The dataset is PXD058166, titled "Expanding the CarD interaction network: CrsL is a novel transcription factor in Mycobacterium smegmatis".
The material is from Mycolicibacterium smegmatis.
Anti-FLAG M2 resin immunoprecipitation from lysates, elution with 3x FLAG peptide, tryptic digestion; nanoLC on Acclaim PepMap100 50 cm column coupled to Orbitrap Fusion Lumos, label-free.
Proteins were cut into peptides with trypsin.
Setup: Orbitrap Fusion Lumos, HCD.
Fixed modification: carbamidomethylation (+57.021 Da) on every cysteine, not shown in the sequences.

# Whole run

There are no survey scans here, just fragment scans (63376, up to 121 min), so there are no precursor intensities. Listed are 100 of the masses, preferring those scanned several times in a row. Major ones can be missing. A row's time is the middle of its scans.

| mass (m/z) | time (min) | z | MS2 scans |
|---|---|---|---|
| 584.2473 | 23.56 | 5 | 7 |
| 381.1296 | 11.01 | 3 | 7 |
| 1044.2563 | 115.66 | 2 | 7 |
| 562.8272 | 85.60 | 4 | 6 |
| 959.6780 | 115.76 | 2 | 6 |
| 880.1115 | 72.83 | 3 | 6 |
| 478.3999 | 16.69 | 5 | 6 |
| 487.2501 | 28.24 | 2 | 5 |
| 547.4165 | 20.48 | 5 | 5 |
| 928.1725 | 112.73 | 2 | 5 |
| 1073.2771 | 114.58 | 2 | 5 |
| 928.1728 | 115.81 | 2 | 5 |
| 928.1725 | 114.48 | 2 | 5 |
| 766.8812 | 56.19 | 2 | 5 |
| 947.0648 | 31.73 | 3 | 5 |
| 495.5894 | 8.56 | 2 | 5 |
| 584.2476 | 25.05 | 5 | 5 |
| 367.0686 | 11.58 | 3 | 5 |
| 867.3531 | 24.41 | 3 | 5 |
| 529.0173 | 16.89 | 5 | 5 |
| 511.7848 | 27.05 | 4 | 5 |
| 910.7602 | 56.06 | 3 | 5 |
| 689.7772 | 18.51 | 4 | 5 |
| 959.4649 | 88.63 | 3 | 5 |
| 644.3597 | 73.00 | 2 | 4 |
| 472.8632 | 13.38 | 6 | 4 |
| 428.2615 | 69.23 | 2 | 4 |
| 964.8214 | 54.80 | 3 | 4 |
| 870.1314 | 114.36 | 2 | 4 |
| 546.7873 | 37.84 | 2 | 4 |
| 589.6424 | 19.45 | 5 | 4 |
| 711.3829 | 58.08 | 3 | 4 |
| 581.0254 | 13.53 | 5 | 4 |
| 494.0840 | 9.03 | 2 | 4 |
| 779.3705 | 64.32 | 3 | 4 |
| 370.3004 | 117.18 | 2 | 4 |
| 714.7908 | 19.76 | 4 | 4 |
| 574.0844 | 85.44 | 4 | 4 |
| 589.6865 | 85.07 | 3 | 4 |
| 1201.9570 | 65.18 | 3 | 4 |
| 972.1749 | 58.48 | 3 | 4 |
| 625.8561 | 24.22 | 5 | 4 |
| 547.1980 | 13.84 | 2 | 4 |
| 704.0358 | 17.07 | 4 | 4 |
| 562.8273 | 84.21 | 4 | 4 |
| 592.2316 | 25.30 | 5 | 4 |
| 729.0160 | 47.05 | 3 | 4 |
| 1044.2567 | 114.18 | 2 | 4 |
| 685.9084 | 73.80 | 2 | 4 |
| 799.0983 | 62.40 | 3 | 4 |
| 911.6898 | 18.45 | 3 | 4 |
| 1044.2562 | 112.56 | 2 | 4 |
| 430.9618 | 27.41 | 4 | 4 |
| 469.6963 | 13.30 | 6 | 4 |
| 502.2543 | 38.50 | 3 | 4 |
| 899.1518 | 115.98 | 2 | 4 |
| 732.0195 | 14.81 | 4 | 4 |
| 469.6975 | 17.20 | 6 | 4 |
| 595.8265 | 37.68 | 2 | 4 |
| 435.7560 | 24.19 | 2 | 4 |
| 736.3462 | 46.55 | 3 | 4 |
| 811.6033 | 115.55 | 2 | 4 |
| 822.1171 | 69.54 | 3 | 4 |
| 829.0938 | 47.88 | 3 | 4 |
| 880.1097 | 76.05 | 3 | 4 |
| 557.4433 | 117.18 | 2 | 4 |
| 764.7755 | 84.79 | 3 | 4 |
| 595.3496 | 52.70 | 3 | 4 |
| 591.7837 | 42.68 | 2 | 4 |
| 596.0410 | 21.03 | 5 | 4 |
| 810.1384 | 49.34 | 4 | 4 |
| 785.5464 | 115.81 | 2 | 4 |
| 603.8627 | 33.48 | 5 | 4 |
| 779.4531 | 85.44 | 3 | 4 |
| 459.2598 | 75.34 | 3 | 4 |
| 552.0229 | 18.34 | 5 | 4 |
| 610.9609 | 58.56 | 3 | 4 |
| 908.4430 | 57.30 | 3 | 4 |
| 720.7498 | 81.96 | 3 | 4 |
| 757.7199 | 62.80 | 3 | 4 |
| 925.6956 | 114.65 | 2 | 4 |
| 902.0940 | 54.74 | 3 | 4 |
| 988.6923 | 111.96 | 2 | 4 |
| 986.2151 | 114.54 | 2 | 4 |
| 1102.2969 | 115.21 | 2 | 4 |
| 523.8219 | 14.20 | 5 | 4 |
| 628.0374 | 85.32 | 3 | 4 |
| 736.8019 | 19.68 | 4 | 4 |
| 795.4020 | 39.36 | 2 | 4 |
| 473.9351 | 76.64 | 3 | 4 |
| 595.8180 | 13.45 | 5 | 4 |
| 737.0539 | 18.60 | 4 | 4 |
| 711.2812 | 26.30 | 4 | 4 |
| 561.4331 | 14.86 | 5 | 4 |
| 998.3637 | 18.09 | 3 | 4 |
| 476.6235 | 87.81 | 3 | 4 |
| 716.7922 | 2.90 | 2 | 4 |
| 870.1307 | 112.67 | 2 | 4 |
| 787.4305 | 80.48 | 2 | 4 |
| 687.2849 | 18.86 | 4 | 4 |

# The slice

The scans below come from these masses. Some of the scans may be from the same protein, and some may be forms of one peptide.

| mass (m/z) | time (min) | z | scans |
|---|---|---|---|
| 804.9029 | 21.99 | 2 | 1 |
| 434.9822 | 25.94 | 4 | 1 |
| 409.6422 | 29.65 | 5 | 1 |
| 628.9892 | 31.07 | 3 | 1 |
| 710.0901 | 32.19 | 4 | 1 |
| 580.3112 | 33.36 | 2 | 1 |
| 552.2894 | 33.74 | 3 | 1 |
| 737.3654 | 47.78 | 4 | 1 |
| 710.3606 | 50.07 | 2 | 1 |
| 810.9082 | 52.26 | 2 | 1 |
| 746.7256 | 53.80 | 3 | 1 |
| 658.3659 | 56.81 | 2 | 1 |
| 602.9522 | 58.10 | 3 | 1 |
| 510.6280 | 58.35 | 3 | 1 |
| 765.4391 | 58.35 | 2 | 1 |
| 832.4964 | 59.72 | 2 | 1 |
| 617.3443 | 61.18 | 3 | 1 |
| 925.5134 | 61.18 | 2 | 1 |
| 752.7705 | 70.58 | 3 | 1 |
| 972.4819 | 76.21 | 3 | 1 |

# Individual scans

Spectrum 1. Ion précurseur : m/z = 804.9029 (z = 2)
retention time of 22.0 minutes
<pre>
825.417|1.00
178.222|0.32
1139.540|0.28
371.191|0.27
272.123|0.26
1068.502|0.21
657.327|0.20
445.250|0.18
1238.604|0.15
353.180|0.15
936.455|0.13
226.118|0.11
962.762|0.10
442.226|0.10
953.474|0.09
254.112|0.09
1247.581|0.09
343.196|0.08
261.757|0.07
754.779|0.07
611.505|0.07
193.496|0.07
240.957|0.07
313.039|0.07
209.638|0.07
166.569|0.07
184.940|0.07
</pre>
Assignment: EAAVVADQPAPDAGAAR (confidence 99%)
From: Transmembrane protein (MSMEI_0917, I7FXB8)
Fragment assignments: 825.417 = y_9, 1139.540 = y_12, 371.191 = b_4, 272.123 = b_3, 1068.502 = y_11, 657.327 = y_7, 445.250 = y_5, 1238.604 = y_13, 353.180 = b_4-H2O, 936.455 = y_10-NH3, 226.118 = int(QP), 953.474 = y_10, 254.112 = b_3-H2O, 343.196 = a_4

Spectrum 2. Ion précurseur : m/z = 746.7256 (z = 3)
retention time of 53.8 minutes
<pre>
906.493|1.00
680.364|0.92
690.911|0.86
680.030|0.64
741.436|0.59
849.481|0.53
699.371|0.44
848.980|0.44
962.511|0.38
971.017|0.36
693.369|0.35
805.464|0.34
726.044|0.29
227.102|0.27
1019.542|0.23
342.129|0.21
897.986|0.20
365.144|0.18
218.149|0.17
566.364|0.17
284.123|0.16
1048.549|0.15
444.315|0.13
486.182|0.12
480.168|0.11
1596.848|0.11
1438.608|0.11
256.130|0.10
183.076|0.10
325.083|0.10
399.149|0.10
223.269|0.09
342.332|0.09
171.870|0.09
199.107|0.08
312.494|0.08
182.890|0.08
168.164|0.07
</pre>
Assignment: (+42.01)-TGPEDSQTPSRPISVAELLAK (confidence 90%)
From: Transmembrane protein (MSMEI_0917, I7FXB8)
Fragment assignments: 906.493 = y_17 2+, 680.364 = y_19 3+ iso1, 690.911 = y_13 2+, 680.030 = y_19 3+, 741.436 = y_14 2+, 849.481 = y_16 2+ iso1, 848.980 = y_16 2+, 971.017 = y_18 2+, 805.464 = y_15 2+, 227.102 = int(PE), 1019.542 = y_19 2+, 342.129 = int(PED), 897.986 = y_17-NH3 2+, 218.149 = y_2, 284.123 = int(GPE), 444.315 = y_4, 183.076 = b_2-H2O, 399.149 = int(GPED), 199.107 = int(TP)

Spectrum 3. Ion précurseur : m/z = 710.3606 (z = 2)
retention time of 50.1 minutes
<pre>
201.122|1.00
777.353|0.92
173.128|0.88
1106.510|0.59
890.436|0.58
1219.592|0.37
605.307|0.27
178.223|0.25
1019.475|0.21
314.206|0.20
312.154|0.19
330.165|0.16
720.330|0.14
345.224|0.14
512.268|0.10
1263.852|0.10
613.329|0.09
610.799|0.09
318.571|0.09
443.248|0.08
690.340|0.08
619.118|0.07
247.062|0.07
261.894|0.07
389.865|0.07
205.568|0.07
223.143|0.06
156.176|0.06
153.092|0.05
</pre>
Assignment: TVLSELGDMEVAR (confidence 99%)
From: Molybdopterin molybdenumtransferase (moeA1, I7GE74)
Fragment assignments: 201.122 = b_2, 777.353 = y_7, 173.128 = a_2, 1106.510 = y_10, 890.436 = y_8, 1219.592 = y_11, 605.307 = y_5, 1019.475 = y_9, 314.206 = b_3, 312.154 = int(LSE-H2O), 330.165 = int(LSE), 720.330 = y_6, 345.224 = y_3, 512.268 = b_5-H2O, 443.248 = int(LSEL)

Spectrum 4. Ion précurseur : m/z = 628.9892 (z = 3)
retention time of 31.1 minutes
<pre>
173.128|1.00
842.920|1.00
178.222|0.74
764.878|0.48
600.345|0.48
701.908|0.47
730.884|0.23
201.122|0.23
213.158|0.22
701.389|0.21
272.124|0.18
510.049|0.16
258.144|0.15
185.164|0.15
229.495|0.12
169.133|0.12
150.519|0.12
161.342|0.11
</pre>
Assignment: SIGVGQYQHDVTPGSLAR (confidence 90%)
From: RNA binding protein, contains S1 domain (Putative transcriptional accessory protein, RNA binding) (MSMEI_2765, I7G9M1)
Fragment assignments: 173.128 = a_2, 842.920 = y_16 2+, 764.878 = y_14 2+, 600.345 = y_6, 201.122 = b_2, 701.389 = y_7, 258.144 = b_3

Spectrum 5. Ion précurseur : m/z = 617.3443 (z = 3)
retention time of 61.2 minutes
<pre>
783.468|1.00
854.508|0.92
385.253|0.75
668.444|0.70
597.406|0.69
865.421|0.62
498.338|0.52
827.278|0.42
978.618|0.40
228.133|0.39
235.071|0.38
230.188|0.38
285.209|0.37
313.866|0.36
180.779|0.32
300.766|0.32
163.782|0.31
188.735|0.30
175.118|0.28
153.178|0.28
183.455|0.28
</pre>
Assignment: VQTGAPMPTLADAVLPLR (confidence 90%)
From: Molybdopterin molybdenumtransferase (moeA1, I7GE74)
Fragment assignments: 783.468 = y_7, 854.508 = y_8, 385.253 = y_3, 668.444 = y_6, 597.406 = y_5, 865.421 = b_9-H2O, 498.338 = y_4, 228.133 = b_2, 175.118 = y_1

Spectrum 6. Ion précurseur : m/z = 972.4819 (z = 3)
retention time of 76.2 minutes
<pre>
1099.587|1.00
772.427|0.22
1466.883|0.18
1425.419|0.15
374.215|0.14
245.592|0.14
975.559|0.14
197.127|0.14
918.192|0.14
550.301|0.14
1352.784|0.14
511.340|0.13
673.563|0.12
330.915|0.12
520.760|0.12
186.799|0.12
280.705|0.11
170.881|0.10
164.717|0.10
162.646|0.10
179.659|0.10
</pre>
Assignment: SVDVLGVGSDSEDGGEISLPVMGVIEAGAR (confidence 60%); alternatively other (confidence 40%)
From: Molybdopterin molybdenumtransferase (moeA1, I7GE74), if the peptide is right
Fragment assignments: 1099.587 = y_11, 772.427 = y_8, 374.215 = y_4, 197.127 = int(PV), 550.301 = y_11 2+

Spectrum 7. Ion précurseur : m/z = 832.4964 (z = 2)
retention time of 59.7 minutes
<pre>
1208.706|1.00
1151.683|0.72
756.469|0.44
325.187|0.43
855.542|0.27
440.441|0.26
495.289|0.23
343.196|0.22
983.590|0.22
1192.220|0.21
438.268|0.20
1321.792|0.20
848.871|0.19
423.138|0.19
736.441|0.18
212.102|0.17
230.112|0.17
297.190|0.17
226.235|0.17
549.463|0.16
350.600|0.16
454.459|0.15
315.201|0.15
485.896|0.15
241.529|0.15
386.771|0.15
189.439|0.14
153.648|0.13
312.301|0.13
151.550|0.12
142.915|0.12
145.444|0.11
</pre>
Assignment: AGTIIGPAQVGLLAAVGR (confidence 90%)
From: Molybdopterin molybdenumtransferase (moeA1, I7GE74)
Fragment assignments: 1208.706 = y_13, 1151.683 = y_12, 756.469 = y_8, 325.187 = b_4-H2O, 855.542 = y_9, 495.289 = b_6-H2O, 343.196 = b_4, 983.590 = y_10, 438.268 = b_5-H2O, 1321.792 = y_14, 212.102 = b_3-H2O, 230.112 = b_3, 315.201 = a_4

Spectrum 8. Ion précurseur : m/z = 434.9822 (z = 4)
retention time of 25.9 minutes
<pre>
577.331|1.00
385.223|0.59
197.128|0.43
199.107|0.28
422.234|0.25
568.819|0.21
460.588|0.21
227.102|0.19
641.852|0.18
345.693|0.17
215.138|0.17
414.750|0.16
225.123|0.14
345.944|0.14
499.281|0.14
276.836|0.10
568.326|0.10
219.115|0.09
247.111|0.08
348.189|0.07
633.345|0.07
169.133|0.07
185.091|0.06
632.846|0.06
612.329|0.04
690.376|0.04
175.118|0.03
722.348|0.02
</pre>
Assignment: EIDPEPVEFRPRPR (confidence 85%); alternatively other (confidence 15%)
From: Transmembrane protein (MSMEI_0917, I7FXB8)
Fragment assignments: 577.331 = y_9 2+, 385.223 = y_9 3+, 197.128 = int(PV), 199.107 = int(PE-CO), 568.819 = y_9-NH3 2+, 460.588 = y_11 3+, 227.102 = int(PE), 641.852 = y_10 2+, 345.693 = y_11 4+, 215.138 = a_2, 414.750 = y_6 2+, 225.123 = b_2-H2O, 345.944 = y_11 4+ iso1, 276.836 = y_6 3+, 568.326 = y_9-H2O 2+, 633.345 = y_10-NH3 2+, 169.133 = int(PV-CO), 632.846 = y_10-H2O 2+, 690.376 = y_11 2+, 175.118 = y_1

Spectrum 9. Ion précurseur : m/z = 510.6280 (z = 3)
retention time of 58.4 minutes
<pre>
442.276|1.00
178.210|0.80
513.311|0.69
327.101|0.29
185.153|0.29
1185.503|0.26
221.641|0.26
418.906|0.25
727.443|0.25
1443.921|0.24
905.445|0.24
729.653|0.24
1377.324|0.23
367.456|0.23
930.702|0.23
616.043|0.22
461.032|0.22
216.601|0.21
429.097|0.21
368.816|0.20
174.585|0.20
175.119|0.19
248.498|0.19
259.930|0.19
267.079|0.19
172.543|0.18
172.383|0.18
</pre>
Assignment: IGAIEFATTIAPGLR (confidence 90%)
From: Anion-transporting ATPase (MSMEI_6033, I7FME3)
Fragment assignments: 442.276 = y_4, 513.311 = y_5, 221.641 = y_4 2+, 727.443 = y_7, 175.119 = y_1

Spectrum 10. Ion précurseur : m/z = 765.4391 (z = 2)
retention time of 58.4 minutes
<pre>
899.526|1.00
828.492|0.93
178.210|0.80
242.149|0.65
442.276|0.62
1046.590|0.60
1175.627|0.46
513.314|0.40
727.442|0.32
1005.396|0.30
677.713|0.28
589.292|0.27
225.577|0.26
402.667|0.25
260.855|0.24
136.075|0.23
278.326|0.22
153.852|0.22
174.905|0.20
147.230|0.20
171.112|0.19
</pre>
Same neutral mass as scan 9, in a different charge state and at about the same time. Recurring here: scan 9's y_4, y_5 and y_7.
Assignment: IGAIEFATTIAPGLR (confidence 99%)
From: Anion-transporting ATPase (MSMEI_6033, I7FME3)
Fragment assignments: 899.526 = y_9, 828.492 = y_8, 242.149 = b_3, 442.276 = y_4, 1046.590 = y_10, 1175.627 = y_11, 513.314 = y_5, 727.442 = y_7, 171.112 = b_2

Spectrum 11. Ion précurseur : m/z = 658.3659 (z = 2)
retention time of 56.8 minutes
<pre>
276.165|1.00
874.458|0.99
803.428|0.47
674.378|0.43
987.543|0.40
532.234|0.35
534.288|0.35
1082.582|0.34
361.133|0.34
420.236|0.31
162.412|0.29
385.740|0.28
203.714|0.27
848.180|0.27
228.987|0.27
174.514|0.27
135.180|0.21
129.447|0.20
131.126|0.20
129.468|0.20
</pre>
Assignment: AGVTLAELIGDTR (confidence 90%)
From: RNA binding protein, contains S1 domain (Putative transcriptional accessory protein, RNA binding) (MSMEI_2765, I7G9M1)
Fragment assignments: 276.165 = y_2, 874.458 = y_8, 803.428 = y_7, 674.378 = y_6, 987.543 = y_9

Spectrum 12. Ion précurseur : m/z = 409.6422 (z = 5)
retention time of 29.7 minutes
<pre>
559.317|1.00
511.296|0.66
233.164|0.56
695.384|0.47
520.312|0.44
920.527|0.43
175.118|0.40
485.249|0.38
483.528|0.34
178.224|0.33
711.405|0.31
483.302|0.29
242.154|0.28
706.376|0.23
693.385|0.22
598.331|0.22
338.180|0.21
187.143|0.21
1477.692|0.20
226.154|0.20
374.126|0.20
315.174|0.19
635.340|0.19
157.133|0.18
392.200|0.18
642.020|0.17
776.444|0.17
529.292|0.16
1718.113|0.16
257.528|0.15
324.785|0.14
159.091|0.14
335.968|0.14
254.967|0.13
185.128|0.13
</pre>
Assignment: LTGRPVPQFKPKPLFYR (confidence 90%)
From: Fumarylacetoacetate (FAA) hydrolase (MSMEI_6409, I7FNH1)
Fragment assignments: 695.384 = y_5, 920.527 = y_7, 175.118 = y_1, 485.249 = y_3, 598.331 = y_4, 338.180 = y_2, 187.143 = a_2, 315.174 = int(TGR)

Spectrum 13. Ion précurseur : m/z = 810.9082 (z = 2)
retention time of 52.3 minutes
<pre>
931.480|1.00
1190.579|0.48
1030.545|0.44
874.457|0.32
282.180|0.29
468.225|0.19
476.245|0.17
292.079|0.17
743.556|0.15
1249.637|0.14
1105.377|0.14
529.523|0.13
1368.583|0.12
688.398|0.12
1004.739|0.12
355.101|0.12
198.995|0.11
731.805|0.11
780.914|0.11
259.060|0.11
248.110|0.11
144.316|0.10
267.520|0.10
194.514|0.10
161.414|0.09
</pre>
Assignment: LSVMCVGGELVDVSR (confidence 90%)
From: Molybdopterin molybdenumtransferase (moeA1, I7GE74)
Fragment assignments: 931.480 = y_9, 1190.579 = y_11, 1030.545 = y_10, 874.457 = y_8, 282.180 = b_3-H2O, 476.245 = y_4, 292.079 = int(MC), 688.398 = y_6

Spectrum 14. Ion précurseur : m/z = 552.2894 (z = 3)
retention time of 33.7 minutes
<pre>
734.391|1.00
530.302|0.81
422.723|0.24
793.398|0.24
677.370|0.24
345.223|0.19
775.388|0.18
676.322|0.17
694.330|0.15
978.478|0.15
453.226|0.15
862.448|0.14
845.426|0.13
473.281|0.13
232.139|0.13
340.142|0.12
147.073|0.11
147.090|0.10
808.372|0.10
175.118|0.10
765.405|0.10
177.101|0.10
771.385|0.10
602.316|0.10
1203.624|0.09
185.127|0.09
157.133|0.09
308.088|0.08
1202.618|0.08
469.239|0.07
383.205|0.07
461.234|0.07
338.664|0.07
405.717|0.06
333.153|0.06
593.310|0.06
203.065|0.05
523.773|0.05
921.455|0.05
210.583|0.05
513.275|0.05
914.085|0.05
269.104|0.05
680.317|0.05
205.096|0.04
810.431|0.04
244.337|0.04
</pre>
Assignment: IAMHPGSVQGFGQLGR (confidence 99%)
From: Molybdopterin molybdenumtransferase (moeA1, I7GE74)
Fragment assignments: 734.391 = y_7, 530.302 = y_5, 793.398 = b_8, 677.370 = y_6, 345.223 = y_3, 775.388 = b_8-H2O, 676.322 = b_7-H2O, 694.330 = b_7, 978.478 = b_10, 453.226 = b_4, 862.448 = y_8, 845.426 = y_8-NH3, 473.281 = y_4, 232.139 = y_2, 340.142 = int(AMH), 175.118 = y_1, 765.405 = a_8, 177.101 = int(GF-CO), 771.385 = y_15 2+, 1203.624 = y_12 iso1, 185.127 = b_2, 157.133 = a_2, 1202.618 = y_12, 469.239 = int(PGSVQ), 461.234 = b_9 2+, 338.664 = b_7-H2O 2+, 333.153 = int(QGF), 921.455 = b_9, 513.275 = y_5-NH3, 269.104 = int(MH), 205.096 = int(GF)

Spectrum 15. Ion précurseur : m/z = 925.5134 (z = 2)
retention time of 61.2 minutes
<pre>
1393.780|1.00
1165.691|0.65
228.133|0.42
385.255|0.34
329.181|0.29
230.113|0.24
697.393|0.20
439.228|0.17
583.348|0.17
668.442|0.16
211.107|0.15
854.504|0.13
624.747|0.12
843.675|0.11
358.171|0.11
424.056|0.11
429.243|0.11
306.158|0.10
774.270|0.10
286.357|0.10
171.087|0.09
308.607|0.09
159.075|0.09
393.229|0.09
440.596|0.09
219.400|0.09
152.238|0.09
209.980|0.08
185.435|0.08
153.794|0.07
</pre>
Same neutral mass as scan 5, in a different charge state and at about the same time. The peaks in common include that scan's b_2, y_3, y_6 and y_8.
Assignment: VQTGAPMPTLADAVLPLR (confidence 90%)
From: Molybdopterin molybdenumtransferase (moeA1, I7GE74)
Fragment assignments: 1393.780 = y_13, 1165.691 = y_11, 228.133 = b_2, 385.255 = y_3, 329.181 = b_3, 230.113 = int(QT), 697.393 = y_13 2+, 439.228 = b_5-H2O, 583.348 = y_11 2+, 668.442 = y_6, 211.107 = b_2-NH3, 854.504 = y_8, 358.171 = int(QTGA), 159.075 = int(TG)

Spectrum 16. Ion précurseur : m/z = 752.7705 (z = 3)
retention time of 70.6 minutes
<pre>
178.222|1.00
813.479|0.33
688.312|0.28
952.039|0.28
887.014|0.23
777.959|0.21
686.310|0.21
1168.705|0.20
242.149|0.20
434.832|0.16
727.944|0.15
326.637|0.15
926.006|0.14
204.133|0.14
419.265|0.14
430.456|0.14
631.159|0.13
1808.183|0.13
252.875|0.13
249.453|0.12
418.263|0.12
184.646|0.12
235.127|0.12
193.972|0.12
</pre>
Assignment: IGAIEFATTIAPGLRDVLLTGK (confidence 90%)
From: Anion-transporting ATPase (MSMEI_6033, I7FME3)
Fragment assignments: 813.479 = y_16 2+, 887.014 = y_17 2+, 777.959 = y_15 2+, 1168.705 = y_11, 242.149 = b_3, 204.133 = y_2, 418.263 = y_4

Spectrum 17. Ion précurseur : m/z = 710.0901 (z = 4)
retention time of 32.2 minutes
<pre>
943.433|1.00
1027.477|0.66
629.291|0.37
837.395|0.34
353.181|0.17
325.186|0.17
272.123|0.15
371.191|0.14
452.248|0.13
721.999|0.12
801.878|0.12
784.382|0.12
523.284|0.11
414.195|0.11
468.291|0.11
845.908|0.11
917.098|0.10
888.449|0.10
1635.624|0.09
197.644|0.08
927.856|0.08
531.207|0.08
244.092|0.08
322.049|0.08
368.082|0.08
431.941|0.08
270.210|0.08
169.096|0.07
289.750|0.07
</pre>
Assignment: EAAVVADQPAPDAGAARDAEADYDAHLK (confidence 90%)
From: Transmembrane protein (MSMEI_0917, I7FXB8)
Fragment assignments: 943.433 = y_18 2+, 1027.477 = y_20 2+, 629.291 = y_18 3+, 837.395 = y_16 2+, 353.181 = b_4-H2O, 272.123 = b_3, 371.191 = b_4, 452.248 = b_5-H2O, 801.878 = y_15 2+, 784.382 = b_8, 523.284 = b_6-H2O, 414.195 = int(VADQ), 468.291 = y_4, 244.092 = int(DQ), 169.096 = int(PA)

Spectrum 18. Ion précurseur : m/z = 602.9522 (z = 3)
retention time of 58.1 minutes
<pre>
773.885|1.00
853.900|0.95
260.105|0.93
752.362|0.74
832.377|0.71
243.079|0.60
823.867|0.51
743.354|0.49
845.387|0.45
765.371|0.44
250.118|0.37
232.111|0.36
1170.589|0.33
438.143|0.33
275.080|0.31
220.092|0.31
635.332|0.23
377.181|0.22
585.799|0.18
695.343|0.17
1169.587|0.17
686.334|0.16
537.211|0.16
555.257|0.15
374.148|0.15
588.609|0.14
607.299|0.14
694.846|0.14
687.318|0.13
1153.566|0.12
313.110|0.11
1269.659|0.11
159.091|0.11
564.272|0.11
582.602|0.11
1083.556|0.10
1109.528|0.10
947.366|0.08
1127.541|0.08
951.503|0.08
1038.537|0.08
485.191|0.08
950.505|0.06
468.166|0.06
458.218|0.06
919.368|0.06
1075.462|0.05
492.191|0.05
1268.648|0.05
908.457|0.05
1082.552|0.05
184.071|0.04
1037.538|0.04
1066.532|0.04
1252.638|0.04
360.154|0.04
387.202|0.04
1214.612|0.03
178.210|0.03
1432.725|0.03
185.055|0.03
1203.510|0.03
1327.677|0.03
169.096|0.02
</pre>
Assignment: no peptide assigned

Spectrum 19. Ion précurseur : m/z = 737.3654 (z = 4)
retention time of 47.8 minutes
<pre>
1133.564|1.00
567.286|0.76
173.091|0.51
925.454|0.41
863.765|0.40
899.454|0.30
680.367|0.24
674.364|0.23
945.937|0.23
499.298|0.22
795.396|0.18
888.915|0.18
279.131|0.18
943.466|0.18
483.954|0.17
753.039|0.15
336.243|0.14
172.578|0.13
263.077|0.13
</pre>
Assignment: TAADLRVESLDADGNWVPHDDVAPLGGR (confidence 90%)
From: Fumarylacetoacetate (FAA) hydrolase (MSMEI_6409, I7FNH1)
Fragment assignments: 1133.564 = y_11, 567.286 = y_11 2+, 173.091 = b_2, 925.454 = y_26 3+, 899.454 = y_9, 945.937 = y_18 2+, 499.298 = y_5, 795.396 = y_15 2+, 943.466 = b_9

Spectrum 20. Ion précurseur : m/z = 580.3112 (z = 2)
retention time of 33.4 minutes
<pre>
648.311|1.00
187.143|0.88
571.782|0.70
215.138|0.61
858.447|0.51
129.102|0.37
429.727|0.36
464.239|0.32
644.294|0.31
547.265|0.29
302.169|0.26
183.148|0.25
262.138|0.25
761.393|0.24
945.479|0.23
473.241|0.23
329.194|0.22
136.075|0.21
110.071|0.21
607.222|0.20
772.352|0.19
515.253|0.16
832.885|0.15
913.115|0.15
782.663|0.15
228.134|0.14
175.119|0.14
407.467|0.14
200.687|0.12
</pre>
Assignment: TLSPITSMPGR (confidence 99%)
From: Molybdopterin molybdenumtransferase (moeA1, I7GE74)
Fragment assignments: 648.311 = y_6, 187.143 = a_2, 215.138 = b_2, 858.447 = y_8, 429.727 = y_8 2+, 464.239 = y_9-H2O 2+, 547.265 = y_5, 302.169 = b_3, 761.393 = y_7, 945.479 = y_9, 473.241 = y_9 2+, 329.194 = y_3, 175.119 = y_1

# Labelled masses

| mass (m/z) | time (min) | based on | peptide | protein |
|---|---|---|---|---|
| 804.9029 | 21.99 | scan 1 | EAAVVADQPAPDAGAAR | Transmembrane protein (I7FXB8) |
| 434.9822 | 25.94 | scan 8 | EIDPEPVEFRPRPR | Transmembrane protein (I7FXB8) |
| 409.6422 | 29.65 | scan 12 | LTGRPVPQFKPKPLFYR | Fumarylacetoacetate (FAA) hydrolase (I7FNH1) |
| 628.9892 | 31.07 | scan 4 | SIGVGQYQHDVTPGSLAR | RNA binding protein, contains S1 domain (Putative transcriptional accessory protein, RNA binding) (I7G9M1) |
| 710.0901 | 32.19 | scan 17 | EAAVVADQPAPDAGAARDAEADYDAHLK | Transmembrane protein (I7FXB8) |
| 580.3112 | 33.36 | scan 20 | TLSPITSMPGR | moeA1 |
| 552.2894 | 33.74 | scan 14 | IAMHPGSVQGFGQLGR | moeA1 |
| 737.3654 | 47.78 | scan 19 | TAADLRVESLDADGNWVPHDDVAPLGGR | Fumarylacetoacetate (FAA) hydrolase (I7FNH1) |
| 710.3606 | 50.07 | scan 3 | TVLSELGDMEVAR | moeA1 |
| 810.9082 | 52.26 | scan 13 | LSVMCVGGELVDVSR | moeA1 |
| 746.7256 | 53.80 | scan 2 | (+42.01)-TGPEDSQTPSRPISVAELLAK | Transmembrane protein (I7FXB8) |
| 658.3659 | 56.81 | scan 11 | AGVTLAELIGDTR | RNA binding protein, contains S1 domain (Putative transcriptional accessory protein, RNA binding) (I7G9M1) |
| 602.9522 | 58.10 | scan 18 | not assigned | - |
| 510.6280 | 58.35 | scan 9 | IGAIEFATTIAPGLR | Anion-transporting ATPase (I7FME3) |
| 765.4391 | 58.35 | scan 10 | IGAIEFATTIAPGLR | Anion-transporting ATPase (I7FME3) |
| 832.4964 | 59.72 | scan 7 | AGTIIGPAQVGLLAAVGR | moeA1 |
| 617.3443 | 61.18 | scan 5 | VQTGAPMPTLADAVLPLR | moeA1 |
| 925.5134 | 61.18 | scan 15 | VQTGAPMPTLADAVLPLR | moeA1 |
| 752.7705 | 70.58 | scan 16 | IGAIEFATTIAPGLRDVLLTGK | Anion-transporting ATPase (I7FME3) |
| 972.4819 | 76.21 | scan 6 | SVDVLGVGSDSEDGGEISLPVMGVIEAGAR (uncertain) | moeA1, if the peptide is right |

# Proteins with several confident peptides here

- Scans 1, 2, 8 and 17: 4 peptides of Transmembrane protein (MSMEI_0917, I7FXB8). These scans cover residues 2-22, 116-143 and 146-159 of its 356 residues.
- Scans 3, 5, 7, 13, 14, 15 and 20: 6 peptides of Molybdopterin molybdenumtransferase (moeA1, I7GE74). These scans cover residues 100-117, 154-171, 182-196, 265-293 and 338-348 of its 415 residues. Scan 6 may belong here too.
- Scans 4 and 11: 2 peptides of RNA binding protein, contains S1 domain (Putative transcriptional accessory protein, RNA binding) (MSMEI_2765, I7G9M1). These scans cover residues 475-492 and 594-606 of its 800 residues.
- Scans 9, 10 and 16: 2 peptides of Anion-transporting ATPase (MSMEI_6033, I7FME3). These scans cover residues 118-139 of its 344 residues.
- Scans 12 and 19: 2 peptides of Fumarylacetoacetate (FAA) hydrolase (MSMEI_6409, I7FNH1). These scans cover residues 32-59 and 123-139 of its 325 residues.